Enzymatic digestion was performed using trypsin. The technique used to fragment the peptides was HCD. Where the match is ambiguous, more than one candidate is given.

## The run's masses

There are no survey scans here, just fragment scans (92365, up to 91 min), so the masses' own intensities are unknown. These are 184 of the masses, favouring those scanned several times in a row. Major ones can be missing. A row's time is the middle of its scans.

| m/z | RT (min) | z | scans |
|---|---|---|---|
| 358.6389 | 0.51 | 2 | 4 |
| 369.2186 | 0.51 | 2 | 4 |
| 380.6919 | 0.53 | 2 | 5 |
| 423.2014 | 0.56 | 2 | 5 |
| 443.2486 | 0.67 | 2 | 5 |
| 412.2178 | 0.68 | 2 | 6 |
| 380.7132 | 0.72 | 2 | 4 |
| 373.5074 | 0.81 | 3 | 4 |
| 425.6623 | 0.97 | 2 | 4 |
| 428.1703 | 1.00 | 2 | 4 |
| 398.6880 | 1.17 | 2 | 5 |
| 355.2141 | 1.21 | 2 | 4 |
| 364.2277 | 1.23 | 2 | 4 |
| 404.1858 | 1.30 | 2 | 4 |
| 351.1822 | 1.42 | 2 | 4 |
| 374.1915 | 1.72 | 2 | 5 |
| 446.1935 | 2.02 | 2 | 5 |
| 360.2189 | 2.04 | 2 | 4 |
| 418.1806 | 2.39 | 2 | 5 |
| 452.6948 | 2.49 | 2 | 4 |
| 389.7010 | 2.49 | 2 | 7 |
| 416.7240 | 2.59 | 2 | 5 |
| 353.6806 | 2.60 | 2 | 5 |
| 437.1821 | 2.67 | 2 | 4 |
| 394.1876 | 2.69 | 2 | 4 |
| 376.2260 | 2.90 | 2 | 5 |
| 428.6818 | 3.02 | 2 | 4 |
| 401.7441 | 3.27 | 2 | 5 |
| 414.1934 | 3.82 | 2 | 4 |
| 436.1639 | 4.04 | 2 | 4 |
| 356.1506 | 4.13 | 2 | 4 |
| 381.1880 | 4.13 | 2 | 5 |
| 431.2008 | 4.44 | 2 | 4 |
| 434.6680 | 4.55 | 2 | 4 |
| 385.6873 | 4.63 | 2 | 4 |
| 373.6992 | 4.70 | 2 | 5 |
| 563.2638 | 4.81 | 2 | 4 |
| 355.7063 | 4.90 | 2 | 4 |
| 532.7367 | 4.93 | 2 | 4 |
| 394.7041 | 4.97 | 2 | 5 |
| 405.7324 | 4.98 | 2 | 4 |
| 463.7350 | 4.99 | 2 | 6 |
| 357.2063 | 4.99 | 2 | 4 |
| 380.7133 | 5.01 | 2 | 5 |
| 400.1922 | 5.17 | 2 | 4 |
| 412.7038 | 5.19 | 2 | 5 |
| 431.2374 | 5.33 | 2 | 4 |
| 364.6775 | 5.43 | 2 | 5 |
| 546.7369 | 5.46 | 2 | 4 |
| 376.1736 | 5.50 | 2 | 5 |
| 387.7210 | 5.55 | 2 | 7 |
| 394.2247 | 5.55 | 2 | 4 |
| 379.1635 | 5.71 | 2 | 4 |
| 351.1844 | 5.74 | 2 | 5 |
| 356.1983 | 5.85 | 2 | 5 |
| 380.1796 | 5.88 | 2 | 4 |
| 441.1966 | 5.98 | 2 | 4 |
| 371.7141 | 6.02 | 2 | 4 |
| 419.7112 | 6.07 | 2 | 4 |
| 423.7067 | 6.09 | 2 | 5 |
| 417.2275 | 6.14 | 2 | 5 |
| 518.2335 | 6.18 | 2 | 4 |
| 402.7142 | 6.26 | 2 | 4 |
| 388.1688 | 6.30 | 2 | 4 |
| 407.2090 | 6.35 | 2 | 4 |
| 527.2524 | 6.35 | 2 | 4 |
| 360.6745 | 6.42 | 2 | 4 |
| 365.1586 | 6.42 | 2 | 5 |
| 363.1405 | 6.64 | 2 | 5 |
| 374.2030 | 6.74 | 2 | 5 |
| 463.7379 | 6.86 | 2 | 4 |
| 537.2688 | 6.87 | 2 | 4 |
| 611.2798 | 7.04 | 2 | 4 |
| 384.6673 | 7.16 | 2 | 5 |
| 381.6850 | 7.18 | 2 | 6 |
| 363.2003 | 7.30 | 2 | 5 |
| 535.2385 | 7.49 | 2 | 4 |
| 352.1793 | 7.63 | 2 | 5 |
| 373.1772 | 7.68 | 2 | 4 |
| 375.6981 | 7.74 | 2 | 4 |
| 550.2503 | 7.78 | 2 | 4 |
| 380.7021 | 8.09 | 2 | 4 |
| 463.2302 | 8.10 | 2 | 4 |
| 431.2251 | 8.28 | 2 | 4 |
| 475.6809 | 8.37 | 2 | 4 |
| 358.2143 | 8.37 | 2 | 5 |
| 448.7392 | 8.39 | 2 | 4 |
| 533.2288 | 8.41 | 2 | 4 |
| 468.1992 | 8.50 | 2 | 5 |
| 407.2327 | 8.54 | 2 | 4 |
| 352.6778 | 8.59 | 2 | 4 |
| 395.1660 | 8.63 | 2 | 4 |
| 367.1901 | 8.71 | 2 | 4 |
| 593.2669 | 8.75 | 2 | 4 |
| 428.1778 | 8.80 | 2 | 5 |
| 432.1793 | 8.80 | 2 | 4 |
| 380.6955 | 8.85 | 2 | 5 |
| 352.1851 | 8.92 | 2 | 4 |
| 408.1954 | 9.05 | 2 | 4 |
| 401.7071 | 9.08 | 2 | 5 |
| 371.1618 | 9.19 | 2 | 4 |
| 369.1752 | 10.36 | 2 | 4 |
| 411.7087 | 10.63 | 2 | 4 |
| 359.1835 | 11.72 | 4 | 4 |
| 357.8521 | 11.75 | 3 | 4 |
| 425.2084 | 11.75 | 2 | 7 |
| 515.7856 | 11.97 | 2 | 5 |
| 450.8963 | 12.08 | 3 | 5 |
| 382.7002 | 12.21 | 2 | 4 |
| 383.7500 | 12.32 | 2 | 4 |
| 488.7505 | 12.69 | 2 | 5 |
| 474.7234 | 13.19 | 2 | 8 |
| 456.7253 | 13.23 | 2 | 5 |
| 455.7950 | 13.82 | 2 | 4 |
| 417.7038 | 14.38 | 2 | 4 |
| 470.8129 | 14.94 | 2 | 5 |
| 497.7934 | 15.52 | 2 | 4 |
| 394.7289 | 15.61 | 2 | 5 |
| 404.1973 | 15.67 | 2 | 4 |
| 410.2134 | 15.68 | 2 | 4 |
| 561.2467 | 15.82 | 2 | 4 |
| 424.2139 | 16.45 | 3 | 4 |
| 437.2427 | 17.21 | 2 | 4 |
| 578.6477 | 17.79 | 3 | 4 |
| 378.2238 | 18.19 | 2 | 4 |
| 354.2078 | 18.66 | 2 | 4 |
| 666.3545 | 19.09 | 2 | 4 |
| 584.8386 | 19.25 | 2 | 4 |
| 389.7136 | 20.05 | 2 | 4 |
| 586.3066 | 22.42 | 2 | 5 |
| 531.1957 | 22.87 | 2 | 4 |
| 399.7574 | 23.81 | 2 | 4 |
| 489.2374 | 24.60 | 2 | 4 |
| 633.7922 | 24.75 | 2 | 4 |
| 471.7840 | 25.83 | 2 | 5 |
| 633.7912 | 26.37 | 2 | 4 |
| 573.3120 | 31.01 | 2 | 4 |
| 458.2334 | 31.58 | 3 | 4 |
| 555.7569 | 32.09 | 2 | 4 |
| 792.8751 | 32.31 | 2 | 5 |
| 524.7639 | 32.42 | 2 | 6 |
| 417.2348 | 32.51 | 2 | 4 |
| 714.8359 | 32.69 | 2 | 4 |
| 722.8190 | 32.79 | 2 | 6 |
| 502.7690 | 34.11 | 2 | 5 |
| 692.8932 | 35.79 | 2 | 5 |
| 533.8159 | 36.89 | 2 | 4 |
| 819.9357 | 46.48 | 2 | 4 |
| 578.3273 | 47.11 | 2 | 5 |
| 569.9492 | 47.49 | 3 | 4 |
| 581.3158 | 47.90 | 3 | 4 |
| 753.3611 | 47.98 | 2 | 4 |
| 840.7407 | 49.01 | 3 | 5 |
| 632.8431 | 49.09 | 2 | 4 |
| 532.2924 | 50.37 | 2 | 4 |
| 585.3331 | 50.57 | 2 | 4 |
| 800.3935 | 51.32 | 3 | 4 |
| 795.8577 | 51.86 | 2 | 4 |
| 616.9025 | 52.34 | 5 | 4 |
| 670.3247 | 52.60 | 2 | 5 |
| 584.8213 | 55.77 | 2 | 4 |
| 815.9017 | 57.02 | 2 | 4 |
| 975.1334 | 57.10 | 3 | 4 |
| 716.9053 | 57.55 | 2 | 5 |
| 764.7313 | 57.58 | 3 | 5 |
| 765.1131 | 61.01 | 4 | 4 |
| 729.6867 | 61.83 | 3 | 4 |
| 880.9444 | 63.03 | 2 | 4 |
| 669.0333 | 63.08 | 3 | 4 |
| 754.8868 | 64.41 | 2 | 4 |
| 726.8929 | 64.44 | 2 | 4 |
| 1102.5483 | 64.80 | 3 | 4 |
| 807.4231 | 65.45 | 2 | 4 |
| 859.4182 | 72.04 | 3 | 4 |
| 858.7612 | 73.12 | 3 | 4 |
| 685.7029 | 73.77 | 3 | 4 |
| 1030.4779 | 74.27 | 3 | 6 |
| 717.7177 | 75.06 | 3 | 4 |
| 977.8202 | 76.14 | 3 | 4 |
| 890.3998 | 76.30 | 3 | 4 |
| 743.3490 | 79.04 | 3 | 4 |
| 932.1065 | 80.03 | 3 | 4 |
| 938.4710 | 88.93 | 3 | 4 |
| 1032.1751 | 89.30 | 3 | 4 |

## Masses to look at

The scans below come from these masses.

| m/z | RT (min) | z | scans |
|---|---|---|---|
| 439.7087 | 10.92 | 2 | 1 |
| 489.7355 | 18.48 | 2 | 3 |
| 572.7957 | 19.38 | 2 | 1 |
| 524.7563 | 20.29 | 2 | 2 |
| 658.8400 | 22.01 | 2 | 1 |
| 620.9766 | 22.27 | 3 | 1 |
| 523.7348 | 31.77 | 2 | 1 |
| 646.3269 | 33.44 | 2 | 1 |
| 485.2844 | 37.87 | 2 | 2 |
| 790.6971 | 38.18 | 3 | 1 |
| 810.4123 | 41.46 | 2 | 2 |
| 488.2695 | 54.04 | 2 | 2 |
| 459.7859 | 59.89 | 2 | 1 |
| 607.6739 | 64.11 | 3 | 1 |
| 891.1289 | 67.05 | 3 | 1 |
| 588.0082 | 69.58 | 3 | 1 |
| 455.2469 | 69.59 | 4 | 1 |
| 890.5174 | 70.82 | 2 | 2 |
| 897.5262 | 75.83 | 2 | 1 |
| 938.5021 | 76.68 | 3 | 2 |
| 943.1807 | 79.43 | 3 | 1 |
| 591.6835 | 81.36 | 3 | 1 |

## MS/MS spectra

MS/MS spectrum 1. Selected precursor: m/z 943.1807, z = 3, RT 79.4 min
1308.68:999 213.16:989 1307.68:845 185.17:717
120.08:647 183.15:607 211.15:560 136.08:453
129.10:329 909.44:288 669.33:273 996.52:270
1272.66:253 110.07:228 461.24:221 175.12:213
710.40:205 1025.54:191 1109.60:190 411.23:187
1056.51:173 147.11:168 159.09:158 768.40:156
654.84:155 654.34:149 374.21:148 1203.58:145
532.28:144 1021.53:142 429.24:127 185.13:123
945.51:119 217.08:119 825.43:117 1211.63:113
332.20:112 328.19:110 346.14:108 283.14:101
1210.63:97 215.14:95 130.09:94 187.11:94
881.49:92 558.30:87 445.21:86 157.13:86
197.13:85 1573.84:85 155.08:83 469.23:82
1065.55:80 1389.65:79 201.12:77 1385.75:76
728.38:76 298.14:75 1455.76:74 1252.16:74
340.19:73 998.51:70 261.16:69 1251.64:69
Fragment ions: none made
Assignment: unknown

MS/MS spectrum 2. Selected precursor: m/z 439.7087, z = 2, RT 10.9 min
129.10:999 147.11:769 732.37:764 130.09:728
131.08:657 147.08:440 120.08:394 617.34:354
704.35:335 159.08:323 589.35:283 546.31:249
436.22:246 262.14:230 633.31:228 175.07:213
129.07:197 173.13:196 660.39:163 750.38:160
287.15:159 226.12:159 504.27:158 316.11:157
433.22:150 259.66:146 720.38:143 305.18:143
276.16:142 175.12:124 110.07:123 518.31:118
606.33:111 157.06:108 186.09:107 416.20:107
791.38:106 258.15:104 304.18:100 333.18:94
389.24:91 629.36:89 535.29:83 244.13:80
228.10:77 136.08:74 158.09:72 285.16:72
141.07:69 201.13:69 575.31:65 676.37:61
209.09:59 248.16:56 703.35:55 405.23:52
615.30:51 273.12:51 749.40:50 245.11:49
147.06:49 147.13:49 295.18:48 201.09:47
Fragment ions:
129.10	y(1)-18
130.09	y(1)-17
147.08	a(2)
147.11	y(1)
157.06	b(2)-18
175.07	b(2)
228.10	b(3)-18
258.15	y(2)-18
276.16	y(2)
316.11	int(AED)
389.24	y(3)
504.27	y(4)
615.30	y(5)-18
633.31	y(5)
704.35	y(6)
791.38	y(7)
Assignment: SSAEDLEK
Conf.: 99%
Alternative assignments: none

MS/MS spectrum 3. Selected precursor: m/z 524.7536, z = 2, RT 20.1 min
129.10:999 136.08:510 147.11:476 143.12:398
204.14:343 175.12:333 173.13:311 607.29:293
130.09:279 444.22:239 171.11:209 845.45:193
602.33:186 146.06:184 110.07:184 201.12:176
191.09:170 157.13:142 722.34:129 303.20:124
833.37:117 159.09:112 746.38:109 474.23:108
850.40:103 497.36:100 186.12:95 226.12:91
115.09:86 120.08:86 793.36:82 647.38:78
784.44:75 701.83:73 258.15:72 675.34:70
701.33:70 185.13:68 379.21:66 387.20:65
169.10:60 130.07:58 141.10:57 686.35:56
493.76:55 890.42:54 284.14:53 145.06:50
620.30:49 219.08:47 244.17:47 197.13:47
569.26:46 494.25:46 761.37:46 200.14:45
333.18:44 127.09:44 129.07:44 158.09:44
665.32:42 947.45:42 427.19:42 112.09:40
Fragment ions:
129.10	y(1)-18
130.09	y(1)-17
147.11	y(1)
171.11	a(2)
379.21	y(3)
474.23	y(8)^2+
722.34	y(6)
833.37	y(7)-17
850.40	y(7)
947.45	y(8)
Assignment: TPQDLDTMK
Conf.: 99%
Alternative assignments: none

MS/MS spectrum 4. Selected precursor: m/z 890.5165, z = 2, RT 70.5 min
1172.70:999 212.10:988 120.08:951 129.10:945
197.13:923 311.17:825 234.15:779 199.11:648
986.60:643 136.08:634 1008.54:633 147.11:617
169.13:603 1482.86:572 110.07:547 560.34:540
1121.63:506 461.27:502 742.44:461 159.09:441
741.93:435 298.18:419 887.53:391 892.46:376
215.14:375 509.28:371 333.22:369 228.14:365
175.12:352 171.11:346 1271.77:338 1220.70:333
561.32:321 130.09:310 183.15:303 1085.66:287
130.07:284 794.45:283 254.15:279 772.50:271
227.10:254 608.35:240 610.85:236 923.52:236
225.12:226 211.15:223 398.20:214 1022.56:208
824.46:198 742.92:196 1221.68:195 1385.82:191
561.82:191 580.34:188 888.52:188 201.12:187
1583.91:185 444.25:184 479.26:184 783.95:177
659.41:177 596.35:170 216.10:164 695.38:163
Fragment ions:
129.10	y(1)-18
130.09	y(1)-17
147.11	y(1)
169.13	a(2)
171.11	int(PT-28)
197.13	b(2)
199.11	int(PT)
212.10	int(PN)
228.14	int(VQ)
234.15	y(2)
298.18	b(3)
311.17	int(PNV)
333.22	y(3)
398.20	int(PNVS)
444.25	y(4)-17
461.27	y(4)
509.28	b(5)
560.34	y(5)
596.35	int(PNVSVV)
608.35	b(6)
659.41	y(6)
695.38	b(7)
741.93	y(14)^2+
742.44	y(14)^2+ isotope
772.50	y(7)
783.95	y(15)-17^2+
794.45	b(8)
887.53	y(8)
986.60	y(9)
1008.54	b(10)
1085.66	y(10)
1121.63	b(11)
1172.70	y(11)
1220.70	b(12)
1271.77	y(12)
1385.82	y(13)
1482.86	y(14)
1583.91	y(15)
Assignment: VPTPNVSVVDLVVQVSK
Conf.: 90%
Alternative assignments: PVTPNVSVVDLVVQVSK, 5%

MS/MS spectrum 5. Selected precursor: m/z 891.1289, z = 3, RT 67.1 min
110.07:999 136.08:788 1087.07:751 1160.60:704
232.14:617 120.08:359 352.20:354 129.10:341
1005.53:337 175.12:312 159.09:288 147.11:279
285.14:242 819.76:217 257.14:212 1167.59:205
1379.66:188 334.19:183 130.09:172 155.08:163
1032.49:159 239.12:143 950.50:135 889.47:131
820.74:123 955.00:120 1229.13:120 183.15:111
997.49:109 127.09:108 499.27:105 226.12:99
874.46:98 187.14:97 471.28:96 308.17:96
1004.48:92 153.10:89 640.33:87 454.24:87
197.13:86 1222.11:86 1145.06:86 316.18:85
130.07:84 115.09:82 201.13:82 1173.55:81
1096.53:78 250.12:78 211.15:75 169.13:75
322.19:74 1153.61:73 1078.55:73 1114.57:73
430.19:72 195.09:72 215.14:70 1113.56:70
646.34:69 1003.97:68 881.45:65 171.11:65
Fragment ions:
110.07	Imm-H
120.08	Imm-F
136.08	Imm-Y
159.09	Imm-W
175.12	y(1)
187.14	a(2)
197.13	b(2)-18
201.13	int(SI)
215.14	b(2)
232.14	y(2)
239.12	int(TH)
257.14	int(HF-28)
285.14	int(HF)
334.19	b(3)-18
352.20	b(3)
471.28	a(4)
499.27	b(4)
646.34	y(5)
819.76	y(20)^3+
955.00	y(16)^2+
1005.53	y(17)^2+
1078.55	y(18)-17^2+
1087.07	y(18)^2+
1096.53	y(9)
1160.60	y(19)^2+
1167.59	y(10)
1229.13	y(20)^2+
1379.66	y(12)
Assignment: LTHFYTFILRPDASYSIWIDGR
Conf.: 99%
Alternative assignments: none

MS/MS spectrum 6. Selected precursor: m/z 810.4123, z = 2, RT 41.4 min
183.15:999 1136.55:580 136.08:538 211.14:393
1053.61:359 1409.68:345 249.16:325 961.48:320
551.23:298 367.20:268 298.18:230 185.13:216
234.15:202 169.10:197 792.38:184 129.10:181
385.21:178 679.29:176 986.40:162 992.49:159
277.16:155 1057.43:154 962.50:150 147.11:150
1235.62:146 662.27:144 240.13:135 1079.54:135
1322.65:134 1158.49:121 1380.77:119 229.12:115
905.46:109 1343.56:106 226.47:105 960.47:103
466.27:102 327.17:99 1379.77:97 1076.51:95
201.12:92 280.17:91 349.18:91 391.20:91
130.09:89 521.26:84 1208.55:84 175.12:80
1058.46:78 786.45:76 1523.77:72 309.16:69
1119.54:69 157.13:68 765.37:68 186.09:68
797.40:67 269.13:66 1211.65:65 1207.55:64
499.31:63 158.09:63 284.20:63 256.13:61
Fragment ions:
129.10	y(1)-18
130.09	y(1)-17
147.11	y(1)
183.15	a(2)
201.12	int(LS)
211.14	b(2)
234.15	y(2)
280.17	b(3)-18
298.18	b(3)
367.20	b(4)-18
385.21	b(4)
466.27	b(5)-18
551.23	y(5)
662.27	y(6)-17
679.29	y(6)
792.38	y(7)
905.46	y(8)
992.49	y(9)
1136.55	y(11)
1235.62	y(12)
1322.65	y(13)
1409.68	y(14)
Assignment: PLSSVGSSLLQSDDSK
Conf.: 99%
Alternative assignments: none

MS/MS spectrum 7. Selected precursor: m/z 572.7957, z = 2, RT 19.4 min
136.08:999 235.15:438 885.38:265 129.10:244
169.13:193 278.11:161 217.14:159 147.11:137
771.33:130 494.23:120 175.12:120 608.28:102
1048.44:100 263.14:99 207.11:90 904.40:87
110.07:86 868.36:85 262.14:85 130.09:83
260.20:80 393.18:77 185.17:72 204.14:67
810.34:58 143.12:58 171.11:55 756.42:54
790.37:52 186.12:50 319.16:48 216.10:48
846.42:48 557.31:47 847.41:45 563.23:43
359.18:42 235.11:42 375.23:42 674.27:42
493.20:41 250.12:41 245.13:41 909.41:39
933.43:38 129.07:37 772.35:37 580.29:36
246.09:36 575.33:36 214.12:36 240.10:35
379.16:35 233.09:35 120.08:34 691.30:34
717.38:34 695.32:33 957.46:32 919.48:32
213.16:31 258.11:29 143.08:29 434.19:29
Fragment ions:
129.10	y(1)-18
130.09	y(1)-17
143.12	a(2)
147.11	y(1)
171.11	b(2)
260.20	y(2)
375.23	y(3)
717.38	y(6)
846.42	y(7)
957.46	y(8)-17
Assignment: VAQENEVDLK
Conf.: 99%
Alternative assignments: none

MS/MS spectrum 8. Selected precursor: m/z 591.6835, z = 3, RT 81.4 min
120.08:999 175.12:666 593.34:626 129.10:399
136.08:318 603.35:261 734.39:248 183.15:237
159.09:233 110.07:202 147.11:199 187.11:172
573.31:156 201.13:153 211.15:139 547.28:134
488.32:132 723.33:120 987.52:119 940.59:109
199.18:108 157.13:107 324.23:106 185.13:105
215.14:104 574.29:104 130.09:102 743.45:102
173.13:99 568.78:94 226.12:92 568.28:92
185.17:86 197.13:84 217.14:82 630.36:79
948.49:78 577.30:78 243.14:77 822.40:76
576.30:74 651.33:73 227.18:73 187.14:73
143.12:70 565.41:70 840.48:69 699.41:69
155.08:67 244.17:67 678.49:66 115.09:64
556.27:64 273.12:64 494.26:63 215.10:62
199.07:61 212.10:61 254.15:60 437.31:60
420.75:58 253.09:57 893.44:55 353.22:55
Fragment ions:
120.08	Imm-F
175.12	y(1)
324.23	int(LPI)
437.31	int(LPIL)
488.32	y(4)
565.41	b(5)
603.35	y(5)
678.49	b(6)
734.39	y(6)
940.59	b(8)
948.49	y(8)
Assignment: KLPILLFDVMDTIVR
Conf.: 99%
Alternative assignments: none

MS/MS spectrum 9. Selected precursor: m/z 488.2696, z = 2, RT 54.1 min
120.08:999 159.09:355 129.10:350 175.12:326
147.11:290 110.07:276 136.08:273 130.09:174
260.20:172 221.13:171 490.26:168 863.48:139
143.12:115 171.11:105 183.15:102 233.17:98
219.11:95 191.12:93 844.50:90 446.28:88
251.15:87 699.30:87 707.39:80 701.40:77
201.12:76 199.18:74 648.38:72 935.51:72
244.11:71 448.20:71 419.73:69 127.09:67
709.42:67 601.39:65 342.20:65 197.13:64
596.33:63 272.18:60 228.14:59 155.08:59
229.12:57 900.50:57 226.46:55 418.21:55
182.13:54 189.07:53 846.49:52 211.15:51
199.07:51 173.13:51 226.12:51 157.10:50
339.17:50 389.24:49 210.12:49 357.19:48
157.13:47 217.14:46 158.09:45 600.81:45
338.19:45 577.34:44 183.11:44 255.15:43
Fragment ions:
129.10	y(1)-18
130.09	y(1)-17
147.11	y(1)
159.09	Imm-W
189.07	b(2)
260.20	y(2)
389.24	y(3)
601.39	y(5)
844.50	y(7)
Assignment: MGWIVELK
Conf.: 99%
Alternative assignments: none

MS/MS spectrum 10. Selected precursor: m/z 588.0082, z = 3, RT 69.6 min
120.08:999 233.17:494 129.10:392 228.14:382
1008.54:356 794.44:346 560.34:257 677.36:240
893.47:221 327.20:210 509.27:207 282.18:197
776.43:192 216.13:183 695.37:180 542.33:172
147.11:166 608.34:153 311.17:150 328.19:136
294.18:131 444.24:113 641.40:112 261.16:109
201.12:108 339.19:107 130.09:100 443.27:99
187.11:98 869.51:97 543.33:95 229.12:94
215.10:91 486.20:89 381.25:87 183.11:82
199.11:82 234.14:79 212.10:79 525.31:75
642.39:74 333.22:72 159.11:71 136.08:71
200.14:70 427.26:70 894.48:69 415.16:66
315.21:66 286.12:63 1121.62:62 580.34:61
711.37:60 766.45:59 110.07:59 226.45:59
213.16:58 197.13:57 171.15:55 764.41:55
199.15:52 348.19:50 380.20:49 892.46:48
Fragment ions: none made
Assignment: unknown

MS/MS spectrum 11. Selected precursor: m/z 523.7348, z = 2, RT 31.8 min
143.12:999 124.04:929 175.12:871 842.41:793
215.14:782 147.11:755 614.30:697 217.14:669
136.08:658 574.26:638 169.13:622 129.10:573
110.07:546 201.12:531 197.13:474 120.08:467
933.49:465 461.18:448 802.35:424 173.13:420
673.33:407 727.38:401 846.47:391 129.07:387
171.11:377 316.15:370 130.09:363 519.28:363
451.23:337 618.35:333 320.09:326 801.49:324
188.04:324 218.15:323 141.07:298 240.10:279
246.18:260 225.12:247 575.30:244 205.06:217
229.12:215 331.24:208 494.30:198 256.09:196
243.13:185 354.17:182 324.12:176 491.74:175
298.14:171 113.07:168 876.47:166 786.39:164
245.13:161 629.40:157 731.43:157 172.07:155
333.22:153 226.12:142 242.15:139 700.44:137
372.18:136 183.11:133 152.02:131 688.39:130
Fragment ions:
120.08	Imm-F
136.08	Imm-Y
141.07	b(2)-64
175.12	y(1)
205.06	b(2)
256.09	b(3)-64
320.09	b(3)
451.23	y(3)
491.74	prec-64^2+
614.30	y(4)
727.38	y(5)
842.41	y(6)
Assignment: GM[+15.9949]DLYFQ[+0.9840]R
Conf.: 98%
Alternative assignments: none

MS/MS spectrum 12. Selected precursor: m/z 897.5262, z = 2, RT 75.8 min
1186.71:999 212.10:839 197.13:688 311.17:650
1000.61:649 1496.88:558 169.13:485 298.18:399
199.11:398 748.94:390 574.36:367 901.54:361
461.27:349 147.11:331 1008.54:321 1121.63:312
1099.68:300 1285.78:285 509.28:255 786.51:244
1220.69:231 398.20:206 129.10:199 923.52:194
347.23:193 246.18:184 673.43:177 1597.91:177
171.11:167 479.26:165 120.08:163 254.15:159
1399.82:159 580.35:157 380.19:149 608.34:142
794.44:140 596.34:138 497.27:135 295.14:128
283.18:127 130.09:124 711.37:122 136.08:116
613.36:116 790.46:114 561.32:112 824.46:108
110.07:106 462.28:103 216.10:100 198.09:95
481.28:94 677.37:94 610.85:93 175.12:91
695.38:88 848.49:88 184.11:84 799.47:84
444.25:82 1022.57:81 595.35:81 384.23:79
Fragment ions: none made
Assignment: none found

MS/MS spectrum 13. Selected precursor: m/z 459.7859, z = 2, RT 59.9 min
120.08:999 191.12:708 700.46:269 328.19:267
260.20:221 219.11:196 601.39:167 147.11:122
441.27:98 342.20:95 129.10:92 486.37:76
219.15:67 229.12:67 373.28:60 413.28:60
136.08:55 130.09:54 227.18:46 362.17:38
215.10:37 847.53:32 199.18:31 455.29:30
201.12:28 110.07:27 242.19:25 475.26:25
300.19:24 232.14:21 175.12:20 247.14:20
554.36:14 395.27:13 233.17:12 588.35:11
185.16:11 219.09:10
Fragment ions:
120.08	Imm-F
129.10	y(1)-18
130.09	y(1)-17
147.11	y(1)
191.12	a(2)
199.18	int(LI-28)
201.12	int(DL-28)
215.10	int(VD)
219.11	b(2)
219.15	int(FV-28)
227.18	int(LI)
229.12	int(DL)
242.19	y(2)-18
247.14	int(FV)
260.20	y(2)
328.19	int(VDL)
342.20	int(DLI)
362.17	int(FVD)
373.28	y(3)
441.27	int(VDLI)
455.29	int(DLIL)
475.26	int(FVDL)
486.37	y(4)
601.39	y(5)
700.46	y(6)
847.53	y(7)
Assignment: AFVDLILK
Conf.: 99%
Alternative assignments: none

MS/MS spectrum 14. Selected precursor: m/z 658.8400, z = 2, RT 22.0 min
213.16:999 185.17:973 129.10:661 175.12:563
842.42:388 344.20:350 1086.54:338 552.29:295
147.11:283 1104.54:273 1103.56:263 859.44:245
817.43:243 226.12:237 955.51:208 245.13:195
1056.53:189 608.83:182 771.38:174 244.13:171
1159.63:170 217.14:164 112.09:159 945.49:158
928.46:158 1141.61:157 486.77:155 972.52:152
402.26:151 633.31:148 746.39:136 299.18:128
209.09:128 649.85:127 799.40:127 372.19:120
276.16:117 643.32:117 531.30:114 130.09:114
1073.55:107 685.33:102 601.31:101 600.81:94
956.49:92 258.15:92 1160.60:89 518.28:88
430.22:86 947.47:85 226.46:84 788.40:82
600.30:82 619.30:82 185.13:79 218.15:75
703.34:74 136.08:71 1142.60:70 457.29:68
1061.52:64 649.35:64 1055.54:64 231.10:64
Fragment ions:
129.10	y(1)-18
130.09	y(1)-17
147.11	y(1)
226.12	b(2)-18
244.13	b(2)
258.15	y(2)-18
276.16	y(2)
372.19	b(3)
518.28	y(4)
633.31	y(5)
746.39	y(6)
799.40	b(7)
817.43	y(7)
928.46	y(8)-17
945.49	y(8)
1055.54	y(9)-18
1056.53	y(9)-17
1073.55	y(9)
Assignment: DKQQALDELEK
Conf.: 99%
Alternative assignments: none
Probably mixed in: VIMLAQEEARR (2+), giving y(1) 175.12, b(2) 213.16, b(3) 344.20, y(3) 402.26, b(4) 457.29, y(4) 531.30, y(6) 788.40, y(7) 859.44, y(8) 972.52, b(10) 1141.61

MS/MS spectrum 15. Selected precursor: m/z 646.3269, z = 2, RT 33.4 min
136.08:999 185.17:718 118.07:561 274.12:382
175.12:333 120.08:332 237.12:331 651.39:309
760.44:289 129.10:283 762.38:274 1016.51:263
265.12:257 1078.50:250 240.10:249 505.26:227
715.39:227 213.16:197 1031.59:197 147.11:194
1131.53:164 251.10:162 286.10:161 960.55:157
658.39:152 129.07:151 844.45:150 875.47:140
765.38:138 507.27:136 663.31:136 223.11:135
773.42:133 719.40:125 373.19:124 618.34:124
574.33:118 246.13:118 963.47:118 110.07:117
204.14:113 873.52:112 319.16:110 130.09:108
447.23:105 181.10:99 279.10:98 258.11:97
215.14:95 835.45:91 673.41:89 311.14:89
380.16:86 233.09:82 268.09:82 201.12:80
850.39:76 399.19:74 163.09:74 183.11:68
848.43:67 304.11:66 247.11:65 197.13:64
Fragment ions:
175.12	y(1)
286.10	b(3)-18
304.11	b(3)
399.19	b(4)-18
447.23	y(4)
663.31	y(6)
762.38	y(7)
875.47	y(8)
1016.51	b(10)
Assignment: DSTLIVTDGNTR
Conf.: 90%
Alternative assignments: none

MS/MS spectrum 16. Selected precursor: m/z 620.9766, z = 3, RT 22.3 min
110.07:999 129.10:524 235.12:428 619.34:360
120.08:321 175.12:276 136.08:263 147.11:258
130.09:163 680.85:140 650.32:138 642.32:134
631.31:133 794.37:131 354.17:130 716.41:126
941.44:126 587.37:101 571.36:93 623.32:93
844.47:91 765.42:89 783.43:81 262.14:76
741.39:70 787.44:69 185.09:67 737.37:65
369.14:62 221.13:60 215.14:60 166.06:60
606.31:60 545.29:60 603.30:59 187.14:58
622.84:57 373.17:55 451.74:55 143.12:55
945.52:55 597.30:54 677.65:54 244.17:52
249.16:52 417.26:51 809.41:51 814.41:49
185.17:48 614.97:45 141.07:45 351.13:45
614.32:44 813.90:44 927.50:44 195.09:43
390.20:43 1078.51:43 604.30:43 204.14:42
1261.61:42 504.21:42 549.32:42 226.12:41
Fragment ions:
110.07	Imm-H
120.08	Imm-F
129.10	y(1)-18
130.09	y(1)-17
136.08	Imm-Y
147.11	y(1)
185.09	int(SP)
235.12	b(2)
262.14	y(2)
354.17	b(3)-18
373.17	y(3)-17
390.20	y(3)
451.74	b(8)-18^2+
504.21	int(PYQD)
597.30	b(11)-18^2+
606.31	b(11)^2+
614.97	prec-18^3+
650.32	y(5)
765.42	b(7)-18
783.43	b(7)
794.37	y(7)
941.44	y(8)
1078.51	y(9)
Assignment: HPHQLGLHFGSPYQDK
Conf.: 99%
Alternative assignments: none

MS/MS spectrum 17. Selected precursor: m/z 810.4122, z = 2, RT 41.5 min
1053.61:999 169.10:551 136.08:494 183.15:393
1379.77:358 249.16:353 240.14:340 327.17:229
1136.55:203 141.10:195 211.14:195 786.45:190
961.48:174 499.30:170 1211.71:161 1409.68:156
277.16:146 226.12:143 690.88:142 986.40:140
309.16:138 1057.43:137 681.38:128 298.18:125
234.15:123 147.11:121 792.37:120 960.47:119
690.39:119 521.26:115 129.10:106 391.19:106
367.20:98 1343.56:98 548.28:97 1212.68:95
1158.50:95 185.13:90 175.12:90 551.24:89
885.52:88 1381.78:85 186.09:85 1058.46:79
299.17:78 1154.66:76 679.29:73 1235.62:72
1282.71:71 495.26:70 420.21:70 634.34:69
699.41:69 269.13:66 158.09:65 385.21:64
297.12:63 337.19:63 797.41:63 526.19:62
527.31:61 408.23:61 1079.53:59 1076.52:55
Same precursor as scan 6 and at about the same time. Recurring here: scan 6's y(1), y(2), y(5), y(6), y(7), y(11), y(12) and y(14).
Fragment ions:
129.10	y(1)-18
147.11	y(1)
183.15	a(2)
211.14	b(2)
234.15	y(2)
298.18	b(3)
367.20	b(4)-18
385.21	b(4)
551.24	y(5)
679.29	y(6)
792.37	y(7)
1079.53	y(10)
1136.55	y(11)
1235.62	y(12)
1409.68	y(14)
Assignment: PLSSVGSSLLQSDDSK
Conf.: 99%
Alternative assignments: none

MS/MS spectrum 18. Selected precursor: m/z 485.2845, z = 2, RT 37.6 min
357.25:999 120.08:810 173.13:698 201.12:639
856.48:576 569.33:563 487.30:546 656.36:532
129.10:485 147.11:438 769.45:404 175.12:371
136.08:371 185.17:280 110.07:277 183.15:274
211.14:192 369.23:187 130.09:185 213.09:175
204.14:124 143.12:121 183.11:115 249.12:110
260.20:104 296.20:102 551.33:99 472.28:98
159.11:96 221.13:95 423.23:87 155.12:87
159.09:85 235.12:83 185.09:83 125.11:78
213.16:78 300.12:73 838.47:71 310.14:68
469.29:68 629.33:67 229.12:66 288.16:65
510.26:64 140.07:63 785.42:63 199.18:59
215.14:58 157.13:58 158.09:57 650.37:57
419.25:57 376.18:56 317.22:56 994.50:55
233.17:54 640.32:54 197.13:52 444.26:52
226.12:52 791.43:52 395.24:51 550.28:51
Fragment ions:
129.10	y(1)-18
130.09	y(1)-17
147.11	y(1)
173.13	a(2)
183.11	b(2)-18
183.15	int(PI-28)
185.09	int(SP)
201.12	b(2)
211.14	int(PI)
213.09	int(PD)
260.20	y(2)
288.16	int(SLS)
296.20	b(3)-18
300.12	int(SPD)
310.14	int(PDP)
357.25	y(3)
423.23	int(PDPI)
472.28	y(4)
569.33	y(5)
656.36	y(6)
769.45	y(7)
838.47	y(8)-18
856.48	y(8)
Assignment: LSLSPDPIK
Conf.: 99%
Alternative assignments: none

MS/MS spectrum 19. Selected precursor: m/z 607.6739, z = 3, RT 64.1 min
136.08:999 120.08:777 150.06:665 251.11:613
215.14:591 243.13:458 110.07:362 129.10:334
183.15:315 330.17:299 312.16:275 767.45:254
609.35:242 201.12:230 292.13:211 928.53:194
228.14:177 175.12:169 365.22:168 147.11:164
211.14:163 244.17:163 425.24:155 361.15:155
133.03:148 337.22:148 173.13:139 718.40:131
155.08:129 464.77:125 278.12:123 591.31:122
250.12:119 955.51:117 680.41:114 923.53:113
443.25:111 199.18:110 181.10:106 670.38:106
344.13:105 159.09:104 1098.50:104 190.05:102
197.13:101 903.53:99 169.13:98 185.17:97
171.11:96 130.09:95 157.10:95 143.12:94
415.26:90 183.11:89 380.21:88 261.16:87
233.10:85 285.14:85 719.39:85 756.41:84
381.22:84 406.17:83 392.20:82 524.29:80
Fragment ions:
110.07	Imm-H
120.08	Imm-F
129.10	y(1)-18
130.09	y(1)-17
147.11	y(1)
155.08	b(2)
228.14	int(AGV)
244.17	y(2)
337.22	a(4)
365.22	b(4)
381.22	y(3)
392.20	int(PFF)
425.24	y(8)-17^2+
609.35	b(6)
680.41	y(6)
756.41	b(7)
767.45	y(7)
923.53	y(9)
955.51	b(10)
Assignment: PGPIPFFAAGVSSVLHPK
Conf.: 75%
Alternative assignments: PGPIPFFAAGVSSVIHPK, 25%

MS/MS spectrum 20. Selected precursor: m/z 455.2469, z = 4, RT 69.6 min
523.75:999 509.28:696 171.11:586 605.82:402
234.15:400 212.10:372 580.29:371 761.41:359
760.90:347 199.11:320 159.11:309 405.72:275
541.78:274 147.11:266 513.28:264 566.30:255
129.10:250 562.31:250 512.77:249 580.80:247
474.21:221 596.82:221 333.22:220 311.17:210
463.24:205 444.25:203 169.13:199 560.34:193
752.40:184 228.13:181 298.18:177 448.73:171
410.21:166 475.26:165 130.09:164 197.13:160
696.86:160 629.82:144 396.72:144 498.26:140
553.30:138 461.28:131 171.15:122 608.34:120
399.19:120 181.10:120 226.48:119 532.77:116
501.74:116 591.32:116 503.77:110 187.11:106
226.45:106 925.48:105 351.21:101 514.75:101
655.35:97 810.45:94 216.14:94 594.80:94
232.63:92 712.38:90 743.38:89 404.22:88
Fragment ions: none made
Assignment: no reliable match

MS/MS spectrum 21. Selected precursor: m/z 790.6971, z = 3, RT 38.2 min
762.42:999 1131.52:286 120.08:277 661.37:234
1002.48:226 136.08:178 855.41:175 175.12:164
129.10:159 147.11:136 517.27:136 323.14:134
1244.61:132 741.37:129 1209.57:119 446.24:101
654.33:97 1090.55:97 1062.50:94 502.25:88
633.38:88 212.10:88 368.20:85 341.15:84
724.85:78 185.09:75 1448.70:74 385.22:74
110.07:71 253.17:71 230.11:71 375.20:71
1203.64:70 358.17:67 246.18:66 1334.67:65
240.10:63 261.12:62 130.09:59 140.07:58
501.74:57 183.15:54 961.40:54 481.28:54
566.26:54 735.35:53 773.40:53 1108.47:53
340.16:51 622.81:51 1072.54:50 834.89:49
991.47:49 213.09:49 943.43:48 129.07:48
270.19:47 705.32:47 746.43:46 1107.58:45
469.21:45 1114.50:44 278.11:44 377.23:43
Fragment ions:
110.07	Imm-H
120.08	Imm-F
136.08	Imm-Y
175.12	y(1)
212.10	b(2)-18
213.09	b(2)-17
230.11	b(2)
278.11	int(GYG)
340.16	b(3)-18
341.15	b(3)-17
358.17	b(3)
375.20	y(3)
446.24	y(4)
469.21	b(4)-17
501.74	y(9)^2+
517.27	y(5)
566.26	y(10)^2+
622.81	y(11)^2+
654.33	y(6)
724.85	y(13)^2+
741.37	y(7)
834.89	y(15)^2+
855.41	y(8)
961.40	b(9)-18
1002.48	y(9)
1108.47	b(10)-18
1114.50	y(10)-17
1131.52	y(10)
1244.61	y(11)
1448.70	y(13)
Assignment: QTQQSEGYGFIEFNSHAAAER
Conf.: 99%
Alternative assignments: none

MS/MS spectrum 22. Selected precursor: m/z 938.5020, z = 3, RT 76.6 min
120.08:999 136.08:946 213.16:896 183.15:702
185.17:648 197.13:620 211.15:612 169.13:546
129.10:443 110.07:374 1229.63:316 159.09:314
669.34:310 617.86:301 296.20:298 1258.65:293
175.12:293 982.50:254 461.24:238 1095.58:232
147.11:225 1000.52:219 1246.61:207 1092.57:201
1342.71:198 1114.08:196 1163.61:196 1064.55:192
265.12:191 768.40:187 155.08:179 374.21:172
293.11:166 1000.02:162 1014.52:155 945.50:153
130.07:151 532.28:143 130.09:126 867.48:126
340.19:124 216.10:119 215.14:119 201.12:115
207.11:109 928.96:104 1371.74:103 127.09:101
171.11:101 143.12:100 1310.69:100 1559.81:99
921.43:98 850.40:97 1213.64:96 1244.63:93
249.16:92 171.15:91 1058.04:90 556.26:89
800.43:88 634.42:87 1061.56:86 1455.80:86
Fragment ions:
110.07	Imm-H
129.10	y(1)-18
130.07	y(2)-17^2+
130.09	y(1)-17
136.08	Imm-Y
147.11	y(1)
185.17	a(2)
213.16	b(2)
340.19	int(PIE)
374.21	int(PLY)
461.24	y(4)
532.28	y(5)
669.34	y(6)
768.40	y(7)
867.48	y(8)
982.50	y(9)
1014.52	y(18)^2+
1058.04	y(19)^2+
1095.58	y(10)
1258.65	y(11)
1371.74	y(12)
1559.81	y(14)
Assignment: LVIPLYSPIEESTLYIDVVHANAEK
Conf.: 99%
Alternative assignments: none

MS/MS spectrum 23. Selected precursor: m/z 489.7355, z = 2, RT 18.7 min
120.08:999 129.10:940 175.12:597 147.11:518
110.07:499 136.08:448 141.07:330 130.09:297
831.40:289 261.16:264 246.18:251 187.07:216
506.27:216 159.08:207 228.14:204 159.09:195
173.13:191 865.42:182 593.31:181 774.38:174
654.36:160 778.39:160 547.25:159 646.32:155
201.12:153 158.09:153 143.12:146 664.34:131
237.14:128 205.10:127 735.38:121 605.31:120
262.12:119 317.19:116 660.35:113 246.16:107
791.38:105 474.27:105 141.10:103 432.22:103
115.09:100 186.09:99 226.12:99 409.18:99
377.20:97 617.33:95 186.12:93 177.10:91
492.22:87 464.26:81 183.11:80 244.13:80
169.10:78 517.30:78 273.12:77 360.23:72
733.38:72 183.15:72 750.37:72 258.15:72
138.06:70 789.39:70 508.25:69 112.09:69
Fragment ions:
112.09	Imm-R-17
120.08	Imm-F
158.09	y(1)-17
175.12	y(1)
177.10	a(2)
186.09	int(GGA)
205.10	b(2)
228.14	int(GAV)
246.16	y(2)
262.12	b(3)
317.19	y(3)
432.22	b(5)
547.25	b(6)
646.32	y(6)
774.38	y(8)
831.40	y(9)
Assignment: FGGAVDDAAR
Conf.: 99%
Alternative assignments: none

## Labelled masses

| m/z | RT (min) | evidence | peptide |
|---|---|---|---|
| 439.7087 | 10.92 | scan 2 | SSAEDLEK |
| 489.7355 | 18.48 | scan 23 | FGGAVDDAAR |
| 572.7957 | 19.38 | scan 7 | VAQENEVDLK |
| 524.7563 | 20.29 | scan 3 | TPQDLDTMK |
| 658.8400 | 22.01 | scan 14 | DKQQALDELEK |
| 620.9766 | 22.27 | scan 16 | HPHQLGLHFGSPYQDK |
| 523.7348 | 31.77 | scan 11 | GM[+15.9949]DLYFQ[+0.9840]R |
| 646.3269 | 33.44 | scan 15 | DSTLIVTDGNTR |
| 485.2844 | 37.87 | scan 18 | LSLSPDPIK |
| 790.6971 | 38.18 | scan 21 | QTQQSEGYGFIEFNSHAAAER |
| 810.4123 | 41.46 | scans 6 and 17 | PLSSVGSSLLQSDDSK |
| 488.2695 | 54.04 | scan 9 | MGWIVELK |
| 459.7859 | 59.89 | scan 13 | AFVDLILK |
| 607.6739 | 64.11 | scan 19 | PGPIPFFAAGVSSVLHPK (I or L uncertain) |
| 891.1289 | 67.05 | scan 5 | LTHFYTFILRPDASYSIWIDGR |
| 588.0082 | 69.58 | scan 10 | unlabelled |
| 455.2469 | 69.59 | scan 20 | unlabelled |
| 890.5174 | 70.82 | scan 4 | VPTPNVSVVDLVVQVSK |
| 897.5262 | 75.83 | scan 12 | unlabelled |
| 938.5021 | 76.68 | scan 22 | LVIPLYSPIEESTLYIDVVHANAEK |
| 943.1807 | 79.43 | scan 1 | unlabelled |
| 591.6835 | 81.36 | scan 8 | KLPILLFDVMDTIVR |